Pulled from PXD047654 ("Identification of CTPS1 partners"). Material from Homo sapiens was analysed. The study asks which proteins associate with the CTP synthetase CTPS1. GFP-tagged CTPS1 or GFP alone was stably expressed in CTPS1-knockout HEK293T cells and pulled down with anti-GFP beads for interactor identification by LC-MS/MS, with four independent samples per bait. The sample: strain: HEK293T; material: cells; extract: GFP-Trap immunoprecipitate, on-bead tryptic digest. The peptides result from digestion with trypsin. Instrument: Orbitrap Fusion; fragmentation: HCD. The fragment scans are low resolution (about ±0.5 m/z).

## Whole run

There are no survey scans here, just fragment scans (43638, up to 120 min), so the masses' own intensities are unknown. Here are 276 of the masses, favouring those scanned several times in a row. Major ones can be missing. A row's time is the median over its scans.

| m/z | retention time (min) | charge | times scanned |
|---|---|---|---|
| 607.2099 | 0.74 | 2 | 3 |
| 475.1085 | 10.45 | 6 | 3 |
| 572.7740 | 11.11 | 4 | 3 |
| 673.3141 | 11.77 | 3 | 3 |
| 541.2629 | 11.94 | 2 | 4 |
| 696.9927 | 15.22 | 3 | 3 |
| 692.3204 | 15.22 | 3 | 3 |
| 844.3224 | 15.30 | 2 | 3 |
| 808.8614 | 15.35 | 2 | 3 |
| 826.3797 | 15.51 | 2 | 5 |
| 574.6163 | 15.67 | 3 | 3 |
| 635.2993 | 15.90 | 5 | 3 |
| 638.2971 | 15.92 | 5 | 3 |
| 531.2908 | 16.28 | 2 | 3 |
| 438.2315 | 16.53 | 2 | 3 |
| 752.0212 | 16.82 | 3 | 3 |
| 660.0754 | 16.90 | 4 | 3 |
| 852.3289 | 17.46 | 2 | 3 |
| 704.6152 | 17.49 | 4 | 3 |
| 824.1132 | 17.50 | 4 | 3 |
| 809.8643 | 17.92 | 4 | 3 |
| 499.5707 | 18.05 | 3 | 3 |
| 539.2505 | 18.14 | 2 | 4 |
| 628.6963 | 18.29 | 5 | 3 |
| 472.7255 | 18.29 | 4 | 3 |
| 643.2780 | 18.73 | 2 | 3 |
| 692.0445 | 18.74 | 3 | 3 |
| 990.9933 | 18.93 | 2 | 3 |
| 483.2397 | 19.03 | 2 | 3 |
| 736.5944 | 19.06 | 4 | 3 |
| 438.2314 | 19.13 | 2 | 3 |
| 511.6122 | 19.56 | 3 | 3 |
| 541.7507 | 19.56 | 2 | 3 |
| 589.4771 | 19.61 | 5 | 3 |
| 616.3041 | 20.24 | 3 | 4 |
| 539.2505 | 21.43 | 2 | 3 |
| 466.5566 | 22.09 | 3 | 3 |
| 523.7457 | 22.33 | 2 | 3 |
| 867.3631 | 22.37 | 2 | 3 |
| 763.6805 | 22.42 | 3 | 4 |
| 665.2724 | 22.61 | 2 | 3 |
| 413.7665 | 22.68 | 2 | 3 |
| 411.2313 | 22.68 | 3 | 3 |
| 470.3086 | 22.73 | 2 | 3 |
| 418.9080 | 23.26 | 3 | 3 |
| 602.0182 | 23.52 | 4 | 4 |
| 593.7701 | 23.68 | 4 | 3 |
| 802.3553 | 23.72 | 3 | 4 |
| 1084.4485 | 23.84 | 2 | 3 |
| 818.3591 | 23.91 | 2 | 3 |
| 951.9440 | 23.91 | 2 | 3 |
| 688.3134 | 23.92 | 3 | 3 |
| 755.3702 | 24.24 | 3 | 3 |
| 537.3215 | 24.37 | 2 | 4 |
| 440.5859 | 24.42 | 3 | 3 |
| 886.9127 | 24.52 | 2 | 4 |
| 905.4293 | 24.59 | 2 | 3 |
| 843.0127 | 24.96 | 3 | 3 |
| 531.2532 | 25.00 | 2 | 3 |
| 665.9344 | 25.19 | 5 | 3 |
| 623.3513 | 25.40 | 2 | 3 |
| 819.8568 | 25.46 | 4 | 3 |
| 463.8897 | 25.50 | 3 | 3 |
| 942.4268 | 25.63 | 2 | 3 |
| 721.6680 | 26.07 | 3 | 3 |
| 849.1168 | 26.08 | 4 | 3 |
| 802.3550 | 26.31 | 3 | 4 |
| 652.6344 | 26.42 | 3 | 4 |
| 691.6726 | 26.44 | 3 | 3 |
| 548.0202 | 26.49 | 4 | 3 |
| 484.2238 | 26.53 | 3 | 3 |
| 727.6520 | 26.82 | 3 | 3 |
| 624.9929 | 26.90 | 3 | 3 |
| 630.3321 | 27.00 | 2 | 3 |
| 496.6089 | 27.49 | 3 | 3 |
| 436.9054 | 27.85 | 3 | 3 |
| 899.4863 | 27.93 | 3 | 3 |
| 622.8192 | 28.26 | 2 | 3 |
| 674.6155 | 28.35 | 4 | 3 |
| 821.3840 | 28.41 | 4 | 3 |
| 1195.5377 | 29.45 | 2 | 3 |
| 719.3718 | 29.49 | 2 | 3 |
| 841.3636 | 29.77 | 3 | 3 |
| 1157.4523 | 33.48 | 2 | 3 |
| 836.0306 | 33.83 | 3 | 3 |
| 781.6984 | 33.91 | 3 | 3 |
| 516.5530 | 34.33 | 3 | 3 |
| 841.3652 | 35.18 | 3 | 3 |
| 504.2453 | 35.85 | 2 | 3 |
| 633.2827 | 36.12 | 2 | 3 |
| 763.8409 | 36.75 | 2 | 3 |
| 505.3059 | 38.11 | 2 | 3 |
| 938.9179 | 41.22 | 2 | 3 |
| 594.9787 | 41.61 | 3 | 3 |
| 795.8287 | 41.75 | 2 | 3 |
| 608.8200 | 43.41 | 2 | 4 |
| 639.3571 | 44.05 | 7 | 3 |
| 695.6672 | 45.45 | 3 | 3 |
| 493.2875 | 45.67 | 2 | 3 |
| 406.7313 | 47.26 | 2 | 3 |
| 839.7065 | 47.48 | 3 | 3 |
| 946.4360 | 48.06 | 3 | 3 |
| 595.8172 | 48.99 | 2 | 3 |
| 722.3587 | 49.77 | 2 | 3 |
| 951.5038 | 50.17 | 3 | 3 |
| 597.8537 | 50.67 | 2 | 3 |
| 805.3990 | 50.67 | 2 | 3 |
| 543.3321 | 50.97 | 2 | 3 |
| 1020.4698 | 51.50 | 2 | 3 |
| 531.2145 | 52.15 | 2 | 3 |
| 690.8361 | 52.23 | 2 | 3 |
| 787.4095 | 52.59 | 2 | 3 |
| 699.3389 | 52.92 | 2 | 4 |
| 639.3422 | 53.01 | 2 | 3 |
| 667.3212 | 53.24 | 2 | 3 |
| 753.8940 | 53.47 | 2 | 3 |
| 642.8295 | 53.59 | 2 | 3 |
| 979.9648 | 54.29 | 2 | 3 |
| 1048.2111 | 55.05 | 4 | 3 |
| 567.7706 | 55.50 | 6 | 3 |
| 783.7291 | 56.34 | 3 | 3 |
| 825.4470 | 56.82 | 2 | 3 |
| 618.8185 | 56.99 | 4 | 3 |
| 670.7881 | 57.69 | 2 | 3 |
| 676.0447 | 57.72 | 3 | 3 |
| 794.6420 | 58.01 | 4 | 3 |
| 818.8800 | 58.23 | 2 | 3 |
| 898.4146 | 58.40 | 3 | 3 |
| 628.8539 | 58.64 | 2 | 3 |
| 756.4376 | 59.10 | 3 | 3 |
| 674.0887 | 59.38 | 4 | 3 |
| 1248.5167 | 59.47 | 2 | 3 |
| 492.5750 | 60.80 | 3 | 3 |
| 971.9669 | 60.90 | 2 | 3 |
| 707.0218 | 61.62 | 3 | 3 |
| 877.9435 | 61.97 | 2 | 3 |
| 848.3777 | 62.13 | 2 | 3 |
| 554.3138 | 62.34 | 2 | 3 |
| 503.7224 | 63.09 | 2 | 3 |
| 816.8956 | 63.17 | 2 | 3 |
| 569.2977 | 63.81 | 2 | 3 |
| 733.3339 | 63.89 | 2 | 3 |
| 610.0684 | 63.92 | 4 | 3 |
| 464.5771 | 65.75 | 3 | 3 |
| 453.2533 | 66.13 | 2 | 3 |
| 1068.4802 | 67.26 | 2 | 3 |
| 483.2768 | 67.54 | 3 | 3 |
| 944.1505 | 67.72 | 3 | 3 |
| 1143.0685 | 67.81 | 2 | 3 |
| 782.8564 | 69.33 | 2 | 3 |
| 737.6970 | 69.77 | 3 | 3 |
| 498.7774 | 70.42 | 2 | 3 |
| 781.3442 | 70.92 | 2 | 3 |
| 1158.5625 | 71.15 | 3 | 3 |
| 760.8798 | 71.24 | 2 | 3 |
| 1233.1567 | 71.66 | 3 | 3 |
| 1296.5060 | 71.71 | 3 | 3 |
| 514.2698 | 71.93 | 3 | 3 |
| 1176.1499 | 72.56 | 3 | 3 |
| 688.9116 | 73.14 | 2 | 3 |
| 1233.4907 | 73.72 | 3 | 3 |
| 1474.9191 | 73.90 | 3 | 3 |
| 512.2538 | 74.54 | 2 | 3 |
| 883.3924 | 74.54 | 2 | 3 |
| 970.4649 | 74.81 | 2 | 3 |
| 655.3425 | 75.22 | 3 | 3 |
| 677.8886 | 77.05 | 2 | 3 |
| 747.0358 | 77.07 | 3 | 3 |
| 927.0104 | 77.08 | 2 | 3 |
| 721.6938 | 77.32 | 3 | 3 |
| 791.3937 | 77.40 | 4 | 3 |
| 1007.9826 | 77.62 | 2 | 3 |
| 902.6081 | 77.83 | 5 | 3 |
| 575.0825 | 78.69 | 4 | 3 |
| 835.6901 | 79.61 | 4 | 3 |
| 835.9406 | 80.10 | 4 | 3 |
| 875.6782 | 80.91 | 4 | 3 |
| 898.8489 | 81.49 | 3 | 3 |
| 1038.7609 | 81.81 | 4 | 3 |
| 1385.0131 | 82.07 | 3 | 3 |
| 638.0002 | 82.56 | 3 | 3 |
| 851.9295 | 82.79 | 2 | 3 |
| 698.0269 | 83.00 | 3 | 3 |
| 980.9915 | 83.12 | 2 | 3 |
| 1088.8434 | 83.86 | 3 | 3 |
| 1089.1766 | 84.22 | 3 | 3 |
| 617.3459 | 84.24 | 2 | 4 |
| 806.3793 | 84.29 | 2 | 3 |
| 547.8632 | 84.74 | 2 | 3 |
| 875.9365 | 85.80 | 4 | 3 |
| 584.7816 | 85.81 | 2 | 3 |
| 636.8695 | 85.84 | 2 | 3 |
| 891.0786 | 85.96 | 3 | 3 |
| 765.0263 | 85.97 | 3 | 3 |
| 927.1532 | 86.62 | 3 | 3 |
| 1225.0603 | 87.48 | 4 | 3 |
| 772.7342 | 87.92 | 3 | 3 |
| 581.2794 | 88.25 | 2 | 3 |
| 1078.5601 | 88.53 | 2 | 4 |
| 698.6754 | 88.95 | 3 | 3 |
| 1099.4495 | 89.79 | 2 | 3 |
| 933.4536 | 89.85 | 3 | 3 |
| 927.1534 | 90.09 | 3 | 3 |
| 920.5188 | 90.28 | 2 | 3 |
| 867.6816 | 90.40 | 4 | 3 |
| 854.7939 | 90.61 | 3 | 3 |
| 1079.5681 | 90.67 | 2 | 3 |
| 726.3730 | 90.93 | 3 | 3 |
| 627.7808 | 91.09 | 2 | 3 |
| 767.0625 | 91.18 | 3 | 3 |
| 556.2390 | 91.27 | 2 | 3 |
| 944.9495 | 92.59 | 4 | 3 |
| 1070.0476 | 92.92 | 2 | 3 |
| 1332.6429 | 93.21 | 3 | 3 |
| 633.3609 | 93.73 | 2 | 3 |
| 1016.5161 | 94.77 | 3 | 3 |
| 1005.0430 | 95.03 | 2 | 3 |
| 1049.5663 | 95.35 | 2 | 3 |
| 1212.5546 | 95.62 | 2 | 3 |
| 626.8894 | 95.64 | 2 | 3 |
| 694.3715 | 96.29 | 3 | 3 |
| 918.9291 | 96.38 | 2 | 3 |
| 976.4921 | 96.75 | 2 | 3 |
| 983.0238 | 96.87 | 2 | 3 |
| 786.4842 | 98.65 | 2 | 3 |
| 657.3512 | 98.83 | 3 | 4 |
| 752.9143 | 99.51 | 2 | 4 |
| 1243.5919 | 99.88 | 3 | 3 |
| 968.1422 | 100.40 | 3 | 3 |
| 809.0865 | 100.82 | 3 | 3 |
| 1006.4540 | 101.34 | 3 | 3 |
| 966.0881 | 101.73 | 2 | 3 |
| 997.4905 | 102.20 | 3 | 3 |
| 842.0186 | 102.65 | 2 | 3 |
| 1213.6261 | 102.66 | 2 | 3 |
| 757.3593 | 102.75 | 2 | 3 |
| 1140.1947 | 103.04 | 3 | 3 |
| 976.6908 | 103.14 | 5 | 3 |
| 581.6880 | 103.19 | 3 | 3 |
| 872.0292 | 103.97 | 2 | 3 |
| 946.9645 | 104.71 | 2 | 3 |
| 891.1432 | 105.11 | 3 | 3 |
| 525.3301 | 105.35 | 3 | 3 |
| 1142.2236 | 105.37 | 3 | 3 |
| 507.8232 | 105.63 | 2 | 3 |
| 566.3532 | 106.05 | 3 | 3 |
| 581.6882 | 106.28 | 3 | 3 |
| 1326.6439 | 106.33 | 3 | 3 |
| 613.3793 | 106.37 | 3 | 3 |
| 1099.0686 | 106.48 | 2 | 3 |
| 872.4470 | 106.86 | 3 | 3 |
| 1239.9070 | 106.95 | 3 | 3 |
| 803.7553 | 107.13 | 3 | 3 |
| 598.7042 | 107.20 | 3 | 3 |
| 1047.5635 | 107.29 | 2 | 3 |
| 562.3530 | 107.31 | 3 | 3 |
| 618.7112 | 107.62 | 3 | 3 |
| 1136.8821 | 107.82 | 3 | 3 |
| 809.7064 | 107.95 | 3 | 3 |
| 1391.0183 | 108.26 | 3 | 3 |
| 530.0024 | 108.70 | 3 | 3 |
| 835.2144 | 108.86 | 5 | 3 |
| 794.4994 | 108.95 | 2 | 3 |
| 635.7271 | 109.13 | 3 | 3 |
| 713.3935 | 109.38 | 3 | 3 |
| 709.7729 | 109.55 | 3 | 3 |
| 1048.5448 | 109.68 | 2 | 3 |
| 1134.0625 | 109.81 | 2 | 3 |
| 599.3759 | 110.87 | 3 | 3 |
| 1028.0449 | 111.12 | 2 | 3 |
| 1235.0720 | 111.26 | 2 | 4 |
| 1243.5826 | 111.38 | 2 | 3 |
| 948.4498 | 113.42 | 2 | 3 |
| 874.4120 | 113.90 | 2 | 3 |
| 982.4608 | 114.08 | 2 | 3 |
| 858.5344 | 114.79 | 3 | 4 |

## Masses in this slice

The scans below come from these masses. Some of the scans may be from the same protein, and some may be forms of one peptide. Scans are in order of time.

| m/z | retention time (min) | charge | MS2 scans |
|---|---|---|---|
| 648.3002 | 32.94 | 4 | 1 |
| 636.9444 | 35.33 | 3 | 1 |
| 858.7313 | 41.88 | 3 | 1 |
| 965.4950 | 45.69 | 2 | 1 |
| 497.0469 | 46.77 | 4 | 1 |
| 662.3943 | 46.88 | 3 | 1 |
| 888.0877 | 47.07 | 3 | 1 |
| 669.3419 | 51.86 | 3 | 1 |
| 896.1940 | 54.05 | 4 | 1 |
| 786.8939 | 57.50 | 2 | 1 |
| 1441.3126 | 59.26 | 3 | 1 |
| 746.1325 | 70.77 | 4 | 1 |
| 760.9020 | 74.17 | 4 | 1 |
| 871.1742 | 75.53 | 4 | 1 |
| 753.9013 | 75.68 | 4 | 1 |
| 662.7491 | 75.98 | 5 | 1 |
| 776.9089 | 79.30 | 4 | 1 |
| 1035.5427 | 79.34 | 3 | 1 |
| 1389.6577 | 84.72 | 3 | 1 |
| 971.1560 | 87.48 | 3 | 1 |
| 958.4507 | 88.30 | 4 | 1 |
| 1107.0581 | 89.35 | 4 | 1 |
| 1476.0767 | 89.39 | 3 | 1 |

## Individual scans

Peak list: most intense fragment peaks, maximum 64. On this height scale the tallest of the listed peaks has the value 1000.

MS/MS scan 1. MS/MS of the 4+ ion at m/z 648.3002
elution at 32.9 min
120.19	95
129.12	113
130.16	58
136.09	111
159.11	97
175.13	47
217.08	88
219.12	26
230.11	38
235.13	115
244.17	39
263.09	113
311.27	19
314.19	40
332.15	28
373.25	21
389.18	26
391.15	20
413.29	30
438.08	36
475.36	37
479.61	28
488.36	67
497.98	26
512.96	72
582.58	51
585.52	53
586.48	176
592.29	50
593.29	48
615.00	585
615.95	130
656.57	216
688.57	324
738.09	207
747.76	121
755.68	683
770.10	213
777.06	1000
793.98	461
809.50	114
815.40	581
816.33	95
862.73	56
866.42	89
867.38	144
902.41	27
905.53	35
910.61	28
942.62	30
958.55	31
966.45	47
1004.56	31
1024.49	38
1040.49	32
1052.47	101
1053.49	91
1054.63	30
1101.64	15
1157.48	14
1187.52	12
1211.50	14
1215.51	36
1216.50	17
Matches:
- FDSSDRSAWYM[Oxidation]GPVSRQEAQTR	99%
Source protein: Crk-like protein (CRKL, P46109)
Identified fragments:
120.19 imm. F
136.09 imm. Y
159.11 imm. W
175.13 y1
235.13 a2
263.09 b2
332.15 b3-H2O
475.36 y4
488.36 y8++
586.48 y10++ or y5-H2O
615.00 y11++
688.57 y12++
747.76 y19+++
770.10 y13++
777.06 y20+++
815.40 y21+++
866.42 b8
958.55 y8-NH3
1024.49 a9
1052.47 b9
1215.51 b10
1216.50 b10 13C

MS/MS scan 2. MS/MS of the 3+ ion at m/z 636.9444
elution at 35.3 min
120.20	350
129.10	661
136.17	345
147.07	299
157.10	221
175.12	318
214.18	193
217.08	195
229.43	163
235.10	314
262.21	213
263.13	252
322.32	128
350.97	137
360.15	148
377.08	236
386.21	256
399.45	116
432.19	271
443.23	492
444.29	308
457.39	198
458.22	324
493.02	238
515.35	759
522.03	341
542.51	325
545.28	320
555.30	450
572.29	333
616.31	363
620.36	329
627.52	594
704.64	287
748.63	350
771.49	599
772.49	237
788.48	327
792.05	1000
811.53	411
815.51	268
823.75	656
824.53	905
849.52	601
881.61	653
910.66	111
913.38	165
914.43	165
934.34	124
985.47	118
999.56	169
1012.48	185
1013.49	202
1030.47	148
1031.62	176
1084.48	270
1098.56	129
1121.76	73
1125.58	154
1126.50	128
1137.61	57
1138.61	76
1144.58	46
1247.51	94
Matches:
- FDSSDRSAW[Dioxidation]YM[Oxidation]GPVSR	85%
Source protein: Crk-like protein (CRKL, P46109)
Identified fragments:
120.20 imm. F
136.17 imm. Y
157.10 y1-H2O
175.12 y1
235.10 a2
262.21 y2
263.13 b2
458.22 y4
515.35 y5
522.03 y8++
542.51 b9++
823.75 y14++
824.53 b14++
881.61 y15++
1084.48 b9
1247.51 b10

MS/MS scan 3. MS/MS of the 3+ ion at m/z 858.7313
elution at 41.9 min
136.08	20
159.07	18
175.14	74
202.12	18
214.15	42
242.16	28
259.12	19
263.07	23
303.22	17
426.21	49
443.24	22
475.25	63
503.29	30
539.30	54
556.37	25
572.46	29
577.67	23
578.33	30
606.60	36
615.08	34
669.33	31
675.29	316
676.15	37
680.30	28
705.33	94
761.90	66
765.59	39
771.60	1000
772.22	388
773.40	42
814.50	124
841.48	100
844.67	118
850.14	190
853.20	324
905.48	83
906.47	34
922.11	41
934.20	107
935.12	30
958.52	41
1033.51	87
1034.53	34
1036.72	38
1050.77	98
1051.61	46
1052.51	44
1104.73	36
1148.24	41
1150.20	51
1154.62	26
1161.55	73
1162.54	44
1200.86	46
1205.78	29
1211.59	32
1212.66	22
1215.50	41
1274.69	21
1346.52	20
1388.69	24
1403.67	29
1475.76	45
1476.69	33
Compared with scan 1, the neutral mass is about 16.00 Da lighter. Recurring here: scan 1's b2, b10, y1 and y4. Moved by the same mass, divided by the ion's charge: that scan's y13++ to 761.90, y20+++ to 771.60.
Matches:
- FDSSDRSAWYMGPVSRQEAQTR	99%
Source protein: Crk-like protein (CRKL, P46109)
Identified fragments:
136.08 imm. Y
159.07 imm. W
175.14 y1
263.07 b2
475.25 y4
675.29 y17+++
761.90 y13++
771.60 y20+++
922.11 b16++
934.20 y16++
958.52 y8-NH3
1050.77 b18++
1150.20 b20++
1154.62 y10-NH3
1211.59 y11-NH3
1212.66 y11-NH3 13C
1215.50 b10
1346.52 b11
1403.67 b12

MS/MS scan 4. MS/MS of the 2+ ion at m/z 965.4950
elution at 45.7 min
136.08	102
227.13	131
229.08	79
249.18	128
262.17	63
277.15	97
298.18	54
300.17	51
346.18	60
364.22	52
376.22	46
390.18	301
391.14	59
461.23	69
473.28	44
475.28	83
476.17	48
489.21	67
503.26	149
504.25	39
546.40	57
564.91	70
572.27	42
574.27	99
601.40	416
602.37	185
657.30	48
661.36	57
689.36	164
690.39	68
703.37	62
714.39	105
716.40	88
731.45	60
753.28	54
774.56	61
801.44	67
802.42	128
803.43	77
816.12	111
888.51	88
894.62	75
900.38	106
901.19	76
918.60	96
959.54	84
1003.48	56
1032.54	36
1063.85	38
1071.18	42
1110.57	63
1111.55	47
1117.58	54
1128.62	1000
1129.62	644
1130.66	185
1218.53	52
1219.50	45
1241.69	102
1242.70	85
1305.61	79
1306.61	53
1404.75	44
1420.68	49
Matches:
- VEAPEYIPISDDPKASAK	99%
Source protein: Lysine-rich nucleolar protein 1 (KNOP1, Q1ED39)
Identified fragments:
136.08 imm. Y
229.08 b2
300.17 b3
376.22 y4
564.91 y11++
601.40 y6
602.37 y6 13C
661.36 a6
689.36 b6
690.39 b6 13C
716.40 y7
774.56 a7
802.42 b7
803.43 b7 13C
816.12 y15++
900.38 y9-H2O
901.19 y9-H2O 13C
918.60 y9
1110.57 y11-H2O
1128.62 y11
1129.62 y11 13C
1241.69 y12
1242.70 y12 13C
1404.75 y13

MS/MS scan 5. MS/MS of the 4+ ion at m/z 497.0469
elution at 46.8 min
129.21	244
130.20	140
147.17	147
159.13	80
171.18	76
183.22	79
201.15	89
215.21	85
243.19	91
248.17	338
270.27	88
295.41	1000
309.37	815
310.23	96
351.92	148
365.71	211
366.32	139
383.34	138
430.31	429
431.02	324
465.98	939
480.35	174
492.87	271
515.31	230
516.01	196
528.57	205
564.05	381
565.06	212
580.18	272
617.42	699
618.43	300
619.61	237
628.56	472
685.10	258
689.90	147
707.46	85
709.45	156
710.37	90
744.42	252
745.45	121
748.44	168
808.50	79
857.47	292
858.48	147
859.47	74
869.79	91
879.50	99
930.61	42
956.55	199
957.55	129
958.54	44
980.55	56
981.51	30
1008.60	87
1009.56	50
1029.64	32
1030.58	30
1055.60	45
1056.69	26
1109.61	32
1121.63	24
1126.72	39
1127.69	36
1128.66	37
Matches:
- IRLPHLEAVVIGRGPETK	99%
Source protein: Aprataxin (APTX, Q7Z2E3)
Identified fragments:
129.21 y1-H2O
147.17 y1
248.17 y2
270.27 b2
309.37 b5++
365.71 b6++
383.34 b3
430.31 b7++
465.98 b8++
480.35 b4
492.87 p-H2O++++
515.31 b9++
528.57 y10++
564.05 y11++
580.18 b16+++
617.42 b5
618.43 b5 13C
628.56 y12++
685.10 y13++
744.42 y7
745.45 y7 13C
857.47 y8
869.79 b16++
930.61 b8
956.55 y9
957.55 y9 13C
1029.64 b9
1055.60 y10
1056.69 y10 13C
1109.61 y11-NH3
1126.72 y11
1128.66 b10

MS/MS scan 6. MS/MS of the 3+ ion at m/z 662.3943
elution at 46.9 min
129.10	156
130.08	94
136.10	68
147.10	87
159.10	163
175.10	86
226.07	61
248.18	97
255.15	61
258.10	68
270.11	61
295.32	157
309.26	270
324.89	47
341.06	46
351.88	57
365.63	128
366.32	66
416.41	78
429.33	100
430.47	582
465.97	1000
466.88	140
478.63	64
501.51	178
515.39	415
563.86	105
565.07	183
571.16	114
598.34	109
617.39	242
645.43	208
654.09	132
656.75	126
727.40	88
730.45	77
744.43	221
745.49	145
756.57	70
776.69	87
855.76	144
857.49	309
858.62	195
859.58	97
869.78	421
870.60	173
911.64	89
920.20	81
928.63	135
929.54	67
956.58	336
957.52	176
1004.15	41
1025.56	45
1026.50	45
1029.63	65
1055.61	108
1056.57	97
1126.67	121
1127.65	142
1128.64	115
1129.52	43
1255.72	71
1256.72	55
Same neutral mass as scan 5, at another charge and at about the same time. Shared peaks include that scan's y1, y2, y7, y8, y9, y10, y11 and y11++.
Matches:
- IRLPHLEAVVIGRGPETK	99%
Source protein: Aprataxin (APTX, Q7Z2E3)
Identified fragments:
129.10 y1-H2O
147.10 y1
248.18 y2
270.11 b2
309.26 b5++
429.33 y8++
430.47 b7++
465.97 b8++
478.63 y9++
515.39 b9++
563.86 y11++
565.07 b10++
617.39 b5
656.75 p-H2O+++
727.40 y7-NH3
730.45 b6
744.43 y7
756.57 b14++
857.49 y8
869.78 b16++
920.20 b17++
956.58 y9
957.52 y9 13C
1029.63 b9
1055.61 y10
1126.67 y11
1255.72 y12
1256.72 y12 13C

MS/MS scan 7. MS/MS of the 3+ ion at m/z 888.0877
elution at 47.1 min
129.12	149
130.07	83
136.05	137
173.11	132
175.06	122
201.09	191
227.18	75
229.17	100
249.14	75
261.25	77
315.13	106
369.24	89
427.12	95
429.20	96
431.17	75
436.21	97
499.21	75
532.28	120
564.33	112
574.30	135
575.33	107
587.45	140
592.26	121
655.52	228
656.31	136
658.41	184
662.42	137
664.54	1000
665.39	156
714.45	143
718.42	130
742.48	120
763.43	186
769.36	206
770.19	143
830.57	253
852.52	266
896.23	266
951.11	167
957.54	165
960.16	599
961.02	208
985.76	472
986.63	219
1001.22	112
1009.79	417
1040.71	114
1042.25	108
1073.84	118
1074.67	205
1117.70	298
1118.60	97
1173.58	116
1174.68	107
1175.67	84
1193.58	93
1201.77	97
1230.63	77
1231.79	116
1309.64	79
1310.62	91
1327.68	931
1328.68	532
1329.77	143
Matches:
- AENNSEVGASGYGVPGPTW[Oxidation]DRGANLK	70%
Source protein: ATP-dependent RNA helicase A (DHX9, Q08211), if the peptide is right
Identified fragments:
129.12 y1-H2O
136.05 imm. Y
173.11 a2
201.09 b2
315.13 b3
429.20 b4
499.21 b5-NH3
587.45 y10++
658.41 y6
664.54 y12++
742.48 y14++
852.52 y16++
896.23 y17++
951.11 y19-H2O++
957.54 y8-H2O
960.16 y19++
1009.79 y20++
1117.70 y22++
1173.58 y10
1230.63 y11
1231.79 y24++
1309.64 y12-H2O
1310.62 y12-NH3
1327.68 y12
1328.68 y12 13C

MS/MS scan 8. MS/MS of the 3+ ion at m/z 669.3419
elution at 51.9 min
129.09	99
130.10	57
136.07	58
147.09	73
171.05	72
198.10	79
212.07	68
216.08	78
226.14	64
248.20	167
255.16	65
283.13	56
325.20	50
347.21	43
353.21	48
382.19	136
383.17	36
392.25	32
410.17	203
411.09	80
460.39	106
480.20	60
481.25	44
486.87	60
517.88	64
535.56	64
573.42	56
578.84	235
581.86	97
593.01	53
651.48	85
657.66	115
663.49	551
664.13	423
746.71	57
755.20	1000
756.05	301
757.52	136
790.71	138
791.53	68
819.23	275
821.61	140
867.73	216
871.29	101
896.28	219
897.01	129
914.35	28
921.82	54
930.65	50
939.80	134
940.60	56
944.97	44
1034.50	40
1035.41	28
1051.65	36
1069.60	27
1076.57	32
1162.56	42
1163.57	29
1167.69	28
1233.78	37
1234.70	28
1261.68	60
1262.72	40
Matches:
- QSGPGAPNLDRFYQQVTK	99%
Source protein: Protein transport protein Sec16A (SEC16A, O15027)
Identified fragments:
129.09 y1-H2O
136.07 imm. Y
147.09 y1
198.10 b2-H2O
216.08 b2
248.20 y2
255.16 b3-H2O
347.21 y3
353.21 b4-NH3
410.17 b5-NH3
460.39 b10-H2O++
480.20 b6-H2O
578.84 y15+++
593.01 y9++
663.49 p-H2O+++
755.20 y12++
757.52 b14-H2O++
790.71 y13++
819.23 y14++
821.61 b15-H2O++
867.73 y15++
871.29 b16-H2O++ or b16-NH3++
896.28 y16++
939.80 y17++
1051.65 y8-H2O
1069.60 y8

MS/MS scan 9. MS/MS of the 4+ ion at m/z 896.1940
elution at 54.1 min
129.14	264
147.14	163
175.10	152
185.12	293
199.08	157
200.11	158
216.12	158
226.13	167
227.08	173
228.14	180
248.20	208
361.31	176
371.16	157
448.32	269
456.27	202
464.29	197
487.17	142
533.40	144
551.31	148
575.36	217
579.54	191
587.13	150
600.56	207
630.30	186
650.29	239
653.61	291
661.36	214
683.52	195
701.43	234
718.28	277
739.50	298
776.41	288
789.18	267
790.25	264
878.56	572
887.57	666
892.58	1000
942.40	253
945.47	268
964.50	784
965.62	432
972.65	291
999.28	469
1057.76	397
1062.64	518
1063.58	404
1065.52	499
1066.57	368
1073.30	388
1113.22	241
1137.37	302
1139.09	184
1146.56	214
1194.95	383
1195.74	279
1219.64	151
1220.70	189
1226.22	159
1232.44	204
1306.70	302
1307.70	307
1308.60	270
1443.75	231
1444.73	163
Matches:
- LALSSKEENVQEDPKTLNFEDQTSTDNVSITK with an M+1 precursor	90%
Source protein: Zinc finger C3H1 domain-containing protein (ZFC3H1, O60293)
Identified fragments:
129.14 y1-H2O
147.14 y1
185.12 b2
248.20 y2
361.31 y3
448.32 y4
533.40 y10++
661.36 y6
701.43 a7
776.41 y7
942.40 b17++
964.50 y9
965.62 y9 13C
999.28 b18++
1065.52 y10
1066.57 y10 13C
1137.37 b20++
1194.95 b21++
1308.60 y12
1443.75 b13
1444.73 b13 13C

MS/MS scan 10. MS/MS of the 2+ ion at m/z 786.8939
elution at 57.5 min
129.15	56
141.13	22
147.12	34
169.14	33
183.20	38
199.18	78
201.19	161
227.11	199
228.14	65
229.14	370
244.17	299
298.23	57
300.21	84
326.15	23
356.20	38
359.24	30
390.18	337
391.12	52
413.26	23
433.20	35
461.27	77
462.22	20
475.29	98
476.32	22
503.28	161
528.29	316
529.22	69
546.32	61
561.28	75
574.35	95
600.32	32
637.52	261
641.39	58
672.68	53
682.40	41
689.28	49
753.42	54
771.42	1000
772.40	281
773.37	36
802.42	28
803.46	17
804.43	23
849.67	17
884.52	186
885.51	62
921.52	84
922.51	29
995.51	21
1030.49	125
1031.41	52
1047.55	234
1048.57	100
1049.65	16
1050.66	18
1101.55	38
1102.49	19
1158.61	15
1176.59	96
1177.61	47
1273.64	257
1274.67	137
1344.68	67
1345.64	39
Against scan 4, the neutral mass is about 357.20 Da lighter. Recurring here: scan 4's b2, b3, b6 and b7. Shifted by that mass: scan 4's y6 to 244.17 (y2 here), y7 to 359.24 (y3 here), y9 to 561.28 (y5 here), y11 to 771.42 (y7 here), y12 to 884.52 (y8 here).
Matches:
- VEAPEYIPISDDPK	99%
Source protein: Lysine-rich nucleolar protein 1 (KNOP1, Q1ED39)
Identified fragments:
129.15 y1-H2O
147.12 y1
201.19 a2
227.11 y2-NH3
229.14 b2
244.17 y2
300.21 b3
359.24 y3
561.28 y5
637.52 y11++
689.28 b6
753.42 y7-H2O
771.42 y7
772.40 y7 13C
802.42 b7
803.46 b7 13C
884.52 y8
885.51 y8 13C
995.51 b9-NH3
1030.49 y9-NH3
1031.41 y9-NH3 13C
1047.55 y9
1048.57 y9 13C
1158.61 y10-H2O
1176.59 y10
1177.61 y10 13C
1273.64 y11
1274.67 y11 13C
1344.68 y12
1345.64 y12 13C

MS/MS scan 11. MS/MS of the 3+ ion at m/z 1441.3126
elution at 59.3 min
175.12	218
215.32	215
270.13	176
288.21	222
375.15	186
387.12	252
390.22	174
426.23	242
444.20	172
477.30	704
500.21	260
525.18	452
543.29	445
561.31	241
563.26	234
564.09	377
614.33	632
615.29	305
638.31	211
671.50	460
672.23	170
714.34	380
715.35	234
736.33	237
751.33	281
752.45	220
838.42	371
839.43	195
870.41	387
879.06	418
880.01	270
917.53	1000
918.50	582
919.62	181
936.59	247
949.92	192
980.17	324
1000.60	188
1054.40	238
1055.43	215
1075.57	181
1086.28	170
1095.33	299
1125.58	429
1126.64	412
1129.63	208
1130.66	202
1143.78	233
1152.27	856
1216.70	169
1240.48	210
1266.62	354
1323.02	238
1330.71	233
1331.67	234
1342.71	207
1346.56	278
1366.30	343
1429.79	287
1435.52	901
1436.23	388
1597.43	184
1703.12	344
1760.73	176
Matches:
- SSISSVLKDPDSNPYSLLDN[Deamidated]TESDQTADTDASESHHSTNR	55%
- SSISSVLKDPDSNPYSLLDNTESDQ[Deamidated]TADTDASESHHSTNR	30%
- SSISSVLKDPDSNPYSLLDNTESDQTADTDASESHHSTNR with an M+1 precursor	5%
Source protein: RNA-binding protein FXR1 (FXR1, P51114)
Identified fragments, assuming the first:
175.12 y1 or b2
270.13 b3-H2O
288.21 b3
375.15 b4
390.22 y3
444.20 b5-H2O
477.30 y4
543.29 b6-H2O
561.31 b6
563.26 y10++
614.33 y5
615.29 y5 13C
671.50 y12++
714.34 b14++
751.33 y6
838.42 y7
879.06 y16++
917.53 b9
918.50 b9 13C
936.59 y17++
980.17 y18++
1054.40 y9
1095.33 y20++
1125.58 y10
1129.63 b11
1152.27 y21++
1216.70 b12
1240.48 y11
1266.62 y23++
1323.02 y24++
1330.71 b13
1331.67 b13 13C
1435.52 p-H2O+++
1597.43 y29++
1703.12 y31++
1760.73 y32++

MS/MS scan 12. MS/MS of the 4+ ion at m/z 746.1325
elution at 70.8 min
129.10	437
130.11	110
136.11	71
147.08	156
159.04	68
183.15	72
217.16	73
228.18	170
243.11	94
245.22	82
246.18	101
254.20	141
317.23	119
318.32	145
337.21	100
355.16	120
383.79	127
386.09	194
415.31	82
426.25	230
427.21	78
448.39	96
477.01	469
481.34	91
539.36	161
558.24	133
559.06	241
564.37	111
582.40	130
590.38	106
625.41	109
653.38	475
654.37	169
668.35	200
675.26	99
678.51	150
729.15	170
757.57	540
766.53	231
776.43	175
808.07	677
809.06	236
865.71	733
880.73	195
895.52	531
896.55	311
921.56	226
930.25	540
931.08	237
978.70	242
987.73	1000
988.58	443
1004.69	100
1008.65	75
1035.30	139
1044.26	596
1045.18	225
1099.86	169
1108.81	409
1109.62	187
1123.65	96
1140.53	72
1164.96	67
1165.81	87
Matches:
- KVPGVTAIELDEDTGTFRIYGESADAVK	99%
Source protein: RNA-binding protein FXR1 (FXR1, P51114)
Identified fragments:
129.10 y1-H2O
136.11 imm. Y
147.08 y1
159.04 y3++
228.18 b2
246.18 y2
317.23 y3
383.79 b8++
415.31 y4-NH3
448.39 b9++
481.34 b5
564.37 b6-H2O
582.40 b6
590.38 y6
625.41 a7
653.38 b7
654.37 b7 13C
678.51 y12++
729.15 y13++
757.57 y14++
766.53 b8
776.43 y8
808.07 y15++
865.71 y16++
895.52 b9
896.55 b9 13C
930.25 y17++
987.73 y18++
1008.65 b10
1044.26 y19++
1108.81 y20++
1123.65 b11
1164.96 y21++

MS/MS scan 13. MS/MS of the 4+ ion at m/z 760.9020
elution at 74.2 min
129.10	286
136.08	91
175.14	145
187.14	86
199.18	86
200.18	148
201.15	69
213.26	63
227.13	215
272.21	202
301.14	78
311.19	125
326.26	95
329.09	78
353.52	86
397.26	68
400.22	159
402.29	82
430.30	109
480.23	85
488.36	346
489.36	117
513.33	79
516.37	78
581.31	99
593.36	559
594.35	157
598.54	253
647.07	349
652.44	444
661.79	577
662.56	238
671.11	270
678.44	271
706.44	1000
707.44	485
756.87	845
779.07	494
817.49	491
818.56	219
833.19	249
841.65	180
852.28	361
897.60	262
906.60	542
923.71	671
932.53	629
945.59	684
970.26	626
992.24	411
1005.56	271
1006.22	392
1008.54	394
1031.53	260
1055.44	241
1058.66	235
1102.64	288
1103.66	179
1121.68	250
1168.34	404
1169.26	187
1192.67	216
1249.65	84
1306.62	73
Matches:
- RTATYLPEVAKEQGWDHIQTIDSLLR	99%
Source protein: Nuclear protein AMMECR1 (AMMECR1, Q9Y4X0)
Identified fragments:
136.08 imm. Y
175.14 y1
301.14 a3
311.19 b3-H2O
329.09 b3
402.29 b7++ or a4
430.30 b4
488.36 y4
489.36 y4 13C
516.37 b9++
593.36 b5
594.35 b5 13C
598.54 y10++ or y15-H2O+++
647.07 y16+++
661.79 b17+++
678.44 a6
706.44 b6
707.44 b6 13C
779.07 y20+++
817.49 y7
818.56 y7 13C
841.65 y14++
923.71 b16++
932.53 b8
945.59 y8
970.26 y16++
992.24 b17++
1005.56 y17++
1031.53 b9
1055.44 y18++
1058.66 y9
1102.64 b10
1103.66 b10 13C
1168.34 y20++
1306.62 y22++

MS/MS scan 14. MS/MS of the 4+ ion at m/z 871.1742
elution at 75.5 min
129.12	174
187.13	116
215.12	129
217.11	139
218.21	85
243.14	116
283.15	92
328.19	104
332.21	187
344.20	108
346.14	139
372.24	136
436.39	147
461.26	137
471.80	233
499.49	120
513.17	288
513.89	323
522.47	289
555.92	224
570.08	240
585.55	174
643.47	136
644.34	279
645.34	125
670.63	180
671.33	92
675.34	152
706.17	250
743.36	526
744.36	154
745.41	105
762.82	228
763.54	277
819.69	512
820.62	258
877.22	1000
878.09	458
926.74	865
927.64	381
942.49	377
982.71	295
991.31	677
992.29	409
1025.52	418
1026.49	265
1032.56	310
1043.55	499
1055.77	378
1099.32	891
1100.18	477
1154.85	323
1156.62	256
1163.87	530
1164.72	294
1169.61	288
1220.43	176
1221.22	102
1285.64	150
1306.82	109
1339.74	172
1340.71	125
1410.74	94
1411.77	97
Matches:
- KEEQEVQATLESEEVDLNAGLHGNWTLENAK	99%
Source protein: ATP-dependent RNA helicase A (DHX9, Q08211)
Identified fragments:
129.12 y1-H2O
218.21 y2
332.21 y3
372.24 b6++
436.39 b7++
461.26 y4
471.80 b8++
522.47 b9++
585.55 y10++
643.47 b11++
644.34 b5
645.34 b5 13C
670.63 y12++
675.34 y6
706.17 y13++
743.36 b6
744.36 b6 13C
819.69 y15++
877.22 y16++
926.74 y17++
942.49 b8
991.31 y18++
1025.52 b9-H2O
1032.56 y9
1043.55 b9
1055.77 y19++
1099.32 y20++
1156.62 b10
1163.87 y21++
1169.61 y10
1220.43 y22++
1285.64 b11
1339.74 y12
1340.71 y12 13C
1410.74 y13

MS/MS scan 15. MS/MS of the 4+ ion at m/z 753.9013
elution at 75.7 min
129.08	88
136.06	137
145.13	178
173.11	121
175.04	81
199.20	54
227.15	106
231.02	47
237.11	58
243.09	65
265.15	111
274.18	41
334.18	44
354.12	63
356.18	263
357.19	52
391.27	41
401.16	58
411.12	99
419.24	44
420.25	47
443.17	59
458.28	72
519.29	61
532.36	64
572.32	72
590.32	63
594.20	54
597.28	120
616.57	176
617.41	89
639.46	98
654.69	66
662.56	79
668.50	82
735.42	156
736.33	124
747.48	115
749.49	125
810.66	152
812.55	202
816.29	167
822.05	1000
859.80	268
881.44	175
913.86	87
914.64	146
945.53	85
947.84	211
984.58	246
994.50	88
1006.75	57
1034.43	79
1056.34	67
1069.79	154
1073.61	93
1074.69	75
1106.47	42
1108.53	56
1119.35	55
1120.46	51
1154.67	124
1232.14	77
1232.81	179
Matches:
- TATYLPEVAKEQGWDHIQTIDSLLRK	99%
Source protein: Nuclear protein AMMECR1 (AMMECR1, Q9Y4X0)
Identified fragments:
129.08 y1-H2O
136.06 imm. Y
145.13 a2
173.11 b2
265.15 y4++
274.18 b3
419.24 b4-H2O
532.36 b5-H2O
616.57 y5
617.41 y5 13C
662.56 y11++
749.49 p-H2O++++
822.05 y21+++
859.80 y22+++
913.86 b16++ or y23+++
945.53 y8
947.84 y24+++
1069.79 y18++
1073.61 y9
1119.35 y19++
1232.14 y21++

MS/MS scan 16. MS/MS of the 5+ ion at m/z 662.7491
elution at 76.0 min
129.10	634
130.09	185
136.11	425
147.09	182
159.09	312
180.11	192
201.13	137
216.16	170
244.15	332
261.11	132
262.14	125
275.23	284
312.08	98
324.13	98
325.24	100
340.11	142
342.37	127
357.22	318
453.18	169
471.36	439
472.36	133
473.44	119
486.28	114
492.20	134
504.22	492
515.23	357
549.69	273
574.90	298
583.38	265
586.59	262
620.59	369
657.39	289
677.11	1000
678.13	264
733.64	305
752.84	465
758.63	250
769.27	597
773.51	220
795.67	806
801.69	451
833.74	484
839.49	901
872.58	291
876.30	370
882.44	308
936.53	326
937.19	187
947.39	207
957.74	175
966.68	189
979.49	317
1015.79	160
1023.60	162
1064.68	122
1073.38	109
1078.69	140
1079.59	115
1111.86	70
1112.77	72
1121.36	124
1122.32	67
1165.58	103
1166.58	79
Matches:
- NELM[Oxidation]YQLEQDHDLQAILQERELLPVKK	99%
Source protein: ATP-dependent RNA helicase A (DHX9, Q08211)
Identified fragments:
129.10 y1-H2O
136.11 imm. Y
147.09 y1
216.16 a2
244.15 b2
275.23 y2
357.22 b3
471.36 y4
472.36 y4 13C
486.28 b4-H2O
504.22 b4
620.59 y10++
677.11 y11++
733.64 y12++
758.63 y19+++
769.27 y13++
801.69 y20+++
839.49 y21+++
936.53 y23+++
947.39 y16++ or b23+++
979.49 b16++
1015.79 y17++
1073.38 y18++
1111.86 y9
1165.58 b9
1166.58 b9 13C

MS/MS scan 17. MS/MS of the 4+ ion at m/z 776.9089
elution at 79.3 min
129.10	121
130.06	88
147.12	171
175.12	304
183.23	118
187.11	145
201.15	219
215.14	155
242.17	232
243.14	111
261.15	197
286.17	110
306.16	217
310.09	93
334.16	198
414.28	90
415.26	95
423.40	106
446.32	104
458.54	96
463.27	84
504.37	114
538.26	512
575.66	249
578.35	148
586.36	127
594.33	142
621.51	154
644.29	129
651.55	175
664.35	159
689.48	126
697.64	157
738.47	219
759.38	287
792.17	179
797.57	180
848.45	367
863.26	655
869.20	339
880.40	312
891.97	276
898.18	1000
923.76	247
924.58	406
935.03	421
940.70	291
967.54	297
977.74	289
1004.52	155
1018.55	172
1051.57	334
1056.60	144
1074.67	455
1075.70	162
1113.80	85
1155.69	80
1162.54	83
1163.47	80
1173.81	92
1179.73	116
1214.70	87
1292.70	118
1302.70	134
Matches:
- GDLQSTLLEGHGTAPPDLDLSAINDKSIVK	99%
Source protein: HAUS augmin-like complex subunit 8 (HAUS8, Q9BT25)
Identified fragments:
129.10 y1-H2O
147.12 y1
286.17 b3
414.28 b4
446.32 y4
538.26 y10++
594.33 y11++
689.48 y6
797.57 y23+++
863.26 y16++
869.20 y25+++
898.18 y26+++ or y17++
977.74 y19++
1056.60 y10-H2O
1074.67 y10 or y21++
1292.70 b13-NH3
1302.70 y12 or y25++

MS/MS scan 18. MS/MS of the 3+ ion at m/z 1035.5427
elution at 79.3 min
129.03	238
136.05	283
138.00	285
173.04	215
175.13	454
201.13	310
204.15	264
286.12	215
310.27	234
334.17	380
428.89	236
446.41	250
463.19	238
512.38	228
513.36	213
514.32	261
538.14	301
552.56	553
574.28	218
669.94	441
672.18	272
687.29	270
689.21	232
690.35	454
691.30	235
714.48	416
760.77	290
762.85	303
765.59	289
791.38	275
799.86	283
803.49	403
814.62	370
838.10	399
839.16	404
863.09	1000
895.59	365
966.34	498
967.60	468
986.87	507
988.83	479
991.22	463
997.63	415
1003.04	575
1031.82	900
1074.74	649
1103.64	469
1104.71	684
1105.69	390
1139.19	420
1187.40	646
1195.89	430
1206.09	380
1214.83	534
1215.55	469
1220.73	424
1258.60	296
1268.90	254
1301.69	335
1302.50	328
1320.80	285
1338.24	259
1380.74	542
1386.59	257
The same neutral mass as scan 17, in a different charge state and at about the same time. The peaks in common include that scan's b3, y4, y6 and y16++.
Matches:
- GDLQSTLLEGHGTAPPDLDLSAINDKSIVK	90%
Source protein: HAUS augmin-like complex subunit 8 (HAUS8, Q9BT25)
Identified fragments:
129.03 y1-H2O
173.04 b2
286.12 b3
446.41 y4
574.28 y5 or a6
689.21 y6
803.49 y7
814.62 y15++
863.09 y16++
1074.74 y10 or y21++
1139.19 y22++
1195.89 y23++
1380.74 b14

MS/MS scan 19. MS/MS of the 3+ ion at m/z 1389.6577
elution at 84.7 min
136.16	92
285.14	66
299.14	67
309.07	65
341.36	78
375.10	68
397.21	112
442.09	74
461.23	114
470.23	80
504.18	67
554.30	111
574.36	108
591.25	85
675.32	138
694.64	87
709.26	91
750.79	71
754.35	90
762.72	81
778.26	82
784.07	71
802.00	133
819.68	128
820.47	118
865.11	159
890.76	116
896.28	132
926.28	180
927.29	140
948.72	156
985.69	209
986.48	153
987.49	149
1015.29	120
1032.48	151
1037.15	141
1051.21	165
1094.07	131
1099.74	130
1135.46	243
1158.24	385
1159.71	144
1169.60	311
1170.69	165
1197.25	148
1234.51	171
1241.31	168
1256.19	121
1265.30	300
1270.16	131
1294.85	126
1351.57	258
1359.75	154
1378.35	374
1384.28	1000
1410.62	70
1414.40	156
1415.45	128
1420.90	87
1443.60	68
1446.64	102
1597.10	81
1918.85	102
Matches:
- DYYSRKEEQEVQATLESEEVDLNAGLHGNWTLENAK with an M+1 precursor	85%
Source protein: ATP-dependent RNA helicase A (DHX9, Q08211)
Identified fragments:
136.16 imm. Y
442.09 b3
461.23 y4
574.36 y5
675.32 y6
778.26 b12++
819.68 y15++
985.69 b16++
1032.48 y9
1158.24 b19++
1169.60 y10
1170.69 y10 13C
1256.19 b21-H2O++
1265.30 b21++
1378.35 b23++
1414.40 b24++

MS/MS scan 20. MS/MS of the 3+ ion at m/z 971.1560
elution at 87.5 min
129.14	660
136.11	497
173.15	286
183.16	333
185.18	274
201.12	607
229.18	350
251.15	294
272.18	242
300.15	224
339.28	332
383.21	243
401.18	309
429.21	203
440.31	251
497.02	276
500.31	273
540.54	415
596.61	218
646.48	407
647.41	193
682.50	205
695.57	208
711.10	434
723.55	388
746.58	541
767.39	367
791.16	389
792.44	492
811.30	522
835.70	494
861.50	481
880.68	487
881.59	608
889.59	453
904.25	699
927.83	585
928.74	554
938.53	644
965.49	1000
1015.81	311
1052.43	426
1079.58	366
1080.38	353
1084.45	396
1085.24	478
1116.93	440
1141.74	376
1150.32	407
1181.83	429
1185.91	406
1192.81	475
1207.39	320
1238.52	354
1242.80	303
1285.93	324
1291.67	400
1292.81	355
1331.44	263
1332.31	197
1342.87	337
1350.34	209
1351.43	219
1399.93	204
Matches: unidentified

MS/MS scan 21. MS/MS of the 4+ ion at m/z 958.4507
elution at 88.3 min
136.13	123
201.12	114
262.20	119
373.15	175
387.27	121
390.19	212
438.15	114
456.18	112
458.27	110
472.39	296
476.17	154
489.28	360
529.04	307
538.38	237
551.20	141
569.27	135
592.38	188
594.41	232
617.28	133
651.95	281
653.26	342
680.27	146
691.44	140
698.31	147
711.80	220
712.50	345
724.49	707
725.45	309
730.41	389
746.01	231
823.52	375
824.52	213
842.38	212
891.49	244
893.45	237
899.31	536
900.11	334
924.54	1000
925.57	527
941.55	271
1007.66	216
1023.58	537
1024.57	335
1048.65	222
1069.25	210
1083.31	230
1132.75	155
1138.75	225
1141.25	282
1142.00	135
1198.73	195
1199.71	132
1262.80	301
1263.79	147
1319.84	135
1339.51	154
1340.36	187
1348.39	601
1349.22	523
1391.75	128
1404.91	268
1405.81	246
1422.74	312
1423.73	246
Matches:
- RRTDEDAVLMDGMTESDTASVNENGLVTVADYISR	99%
Source protein: RNA-binding protein FXR1 (FXR1, P51114)
Identified fragments:
136.13 imm. Y
262.20 y2
387.27 b6++
472.39 b8++
529.04 b9++
538.38 y4
594.41 b10++
651.95 b11++
653.26 y5
680.27 b12++
724.49 y6
725.45 y6 13C
746.01 b13++
823.52 y7
824.52 y7 13C
842.38 b23+++
899.31 b25+++
924.54 y8
925.57 y8 13C
1023.58 y9
1024.57 y9 13C
1141.25 b21++
1262.80 b23++
1319.84 b24++
1348.39 b25++
1404.91 b26++

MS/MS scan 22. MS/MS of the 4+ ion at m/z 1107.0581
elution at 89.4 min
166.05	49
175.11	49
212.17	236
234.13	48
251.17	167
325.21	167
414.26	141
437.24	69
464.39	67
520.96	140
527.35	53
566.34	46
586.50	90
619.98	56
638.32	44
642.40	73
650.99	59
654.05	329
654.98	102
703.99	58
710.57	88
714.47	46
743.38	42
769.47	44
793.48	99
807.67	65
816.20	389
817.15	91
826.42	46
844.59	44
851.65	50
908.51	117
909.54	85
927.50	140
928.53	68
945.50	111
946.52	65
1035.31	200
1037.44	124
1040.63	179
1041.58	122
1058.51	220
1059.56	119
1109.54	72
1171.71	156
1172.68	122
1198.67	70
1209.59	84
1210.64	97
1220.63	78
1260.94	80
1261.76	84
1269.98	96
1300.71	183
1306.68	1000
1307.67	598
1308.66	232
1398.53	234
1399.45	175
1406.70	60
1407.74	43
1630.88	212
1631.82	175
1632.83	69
Matches:
- IHYLDTTTLIEPAPRYPSPPMGSVSAPNLPTAEDNLEYVR	99%
Source protein: Crk-like protein (CRKL, P46109)
Identified fragments:
175.11 y1
234.13 b2-NH3
251.17 b2
414.26 b3
437.24 y3
520.96 b9-H2O++
527.35 b4
566.34 y4
586.50 b10++
642.40 b5
650.99 b11++
654.05 y11++
710.57 y12++
743.38 b6
793.48 y6
816.20 y14++
826.42 b7-H2O
844.59 b7
851.65 y15++
908.51 y7
909.54 y7 13C
927.50 b8-H2O
928.53 b8-H2O 13C
945.50 b8
946.52 b8 13C
1035.31 b18++
1037.44 y8
1040.63 b9-H2O
1041.58 b9-H2O 13C
1058.51 b9
1059.56 b9 13C
1171.71 b10
1172.68 b10 13C
1209.59 y10
1269.98 b23++
1300.71 b11
1306.68 y11
1307.67 y11 13C
1398.53 b26++
1630.88 y14
1631.82 y14 13C

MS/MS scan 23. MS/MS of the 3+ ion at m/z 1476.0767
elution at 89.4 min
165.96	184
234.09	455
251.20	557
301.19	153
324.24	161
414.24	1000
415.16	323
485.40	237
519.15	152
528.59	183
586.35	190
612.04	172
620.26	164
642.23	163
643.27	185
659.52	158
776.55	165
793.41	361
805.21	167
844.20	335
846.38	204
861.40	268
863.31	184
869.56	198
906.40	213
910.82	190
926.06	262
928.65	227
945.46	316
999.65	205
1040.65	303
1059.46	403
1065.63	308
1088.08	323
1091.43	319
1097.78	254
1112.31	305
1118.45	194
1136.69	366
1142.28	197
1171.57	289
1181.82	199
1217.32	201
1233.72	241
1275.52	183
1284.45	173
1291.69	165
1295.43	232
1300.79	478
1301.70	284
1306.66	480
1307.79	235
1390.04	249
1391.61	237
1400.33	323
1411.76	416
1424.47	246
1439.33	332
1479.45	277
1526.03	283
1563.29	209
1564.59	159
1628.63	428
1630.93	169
Matches:
- IHYLDTTTLIEPAPRYPSPPMGSVSAPNLPTAEDNLEYVR with an M+1 precursor	90%
Source protein: Crk-like protein (CRKL, P46109)
Identified fragments:
251.20 b2
414.24 b3
415.16 b3 13C
586.35 b10++
642.23 b5
793.41 y6
861.40 b15++
945.46 b8
1040.65 b29+++ or b9-H2O
1171.57 b10
1217.32 b22-H2O++
1300.79 b11 or y36+++
1306.66 y11
1307.79 y11 13C
1479.45 y27++
1563.29 y29++
1630.93 y14

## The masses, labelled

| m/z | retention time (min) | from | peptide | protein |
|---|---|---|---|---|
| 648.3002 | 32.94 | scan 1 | FDSSDRSAWYM[Oxidation]GPVSRQEAQTR | CRKL |
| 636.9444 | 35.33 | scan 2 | FDSSDRSAW[Dioxidation]YM[Oxidation]GPVSR | CRKL |
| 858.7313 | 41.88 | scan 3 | FDSSDRSAWYMGPVSRQEAQTR | CRKL |
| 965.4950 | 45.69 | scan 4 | VEAPEYIPISDDPKASAK | KNOP1 |
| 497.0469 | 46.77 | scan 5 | IRLPHLEAVVIGRGPETK | APTX |
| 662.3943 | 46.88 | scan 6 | IRLPHLEAVVIGRGPETK | APTX |
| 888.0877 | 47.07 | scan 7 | AENNSEVGASGYGVPGPTW[Oxidation]DRGANLK (uncertain) | DHX9, if the peptide is right |
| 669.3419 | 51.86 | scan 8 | QSGPGAPNLDRFYQQVTK | SEC16A |
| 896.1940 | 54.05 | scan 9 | LALSSKEENVQEDPKTLNFEDQTSTDNVSITK with an M+1 precursor | ZFC3H1 |
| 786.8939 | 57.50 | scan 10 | VEAPEYIPISDDPK | KNOP1 |
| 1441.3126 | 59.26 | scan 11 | SSISSVLKDPDSNPYSLLDN[Deamidated]TESDQTADTDASESHHSTNR (modification uncertain) | FXR1 |
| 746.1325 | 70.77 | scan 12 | KVPGVTAIELDEDTGTFRIYGESADAVK | FXR1 |
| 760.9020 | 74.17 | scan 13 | RTATYLPEVAKEQGWDHIQTIDSLLR | AMMECR1 |
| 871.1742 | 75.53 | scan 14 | KEEQEVQATLESEEVDLNAGLHGNWTLENAK | DHX9 |
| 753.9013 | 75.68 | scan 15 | TATYLPEVAKEQGWDHIQTIDSLLRK | AMMECR1 |
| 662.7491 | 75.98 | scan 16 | NELM[Oxidation]YQLEQDHDLQAILQERELLPVKK | DHX9 |
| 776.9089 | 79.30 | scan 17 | GDLQSTLLEGHGTAPPDLDLSAINDKSIVK | HAUS8 |
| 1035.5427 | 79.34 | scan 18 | GDLQSTLLEGHGTAPPDLDLSAINDKSIVK | HAUS8 |
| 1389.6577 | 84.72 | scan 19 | DYYSRKEEQEVQATLESEEVDLNAGLHGNWTLENAK with an M+1 precursor | DHX9 |
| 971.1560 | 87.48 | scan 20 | not assigned | - |
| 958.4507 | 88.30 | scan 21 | RRTDEDAVLMDGMTESDTASVNENGLVTVADYISR | FXR1 |
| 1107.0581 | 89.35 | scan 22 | IHYLDTTTLIEPAPRYPSPPMGSVSAPNLPTAEDNLEYVR | CRKL |
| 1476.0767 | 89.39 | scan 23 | IHYLDTTTLIEPAPRYPSPPMGSVSAPNLPTAEDNLEYVR with an M+1 precursor | CRKL |

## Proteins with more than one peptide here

- Scans 1, 2, 3, 22 and 23: 3 peptides of Crk-like protein (CRKL, P46109). These scans cover residues 6-27 and 90-129 of its 303 residues.
- Scans 4 and 10: 2 peptides of Lysine-rich nucleolar protein 1 (KNOP1, Q1ED39). These scans cover residues 250-267 of its 458 residues.
- Scans 11, 12 and 21: 3 peptides of RNA-binding protein FXR1 (FXR1, P51114). These scans cover residues 246-273, 463-502 and 509-543 of its 621 residues.
- Scans 13 and 15: 2 peptides of Nuclear protein AMMECR1 (AMMECR1, Q9Y4X0). These scans cover residues 251-277 of its 333 residues.
- Scans 14, 16 and 19: 3 peptides of ATP-dependent RNA helicase A (DHX9, Q08211). These scans cover residues 147-182 and 366-392 of its 1270 residues. Scan 7 may belong here too.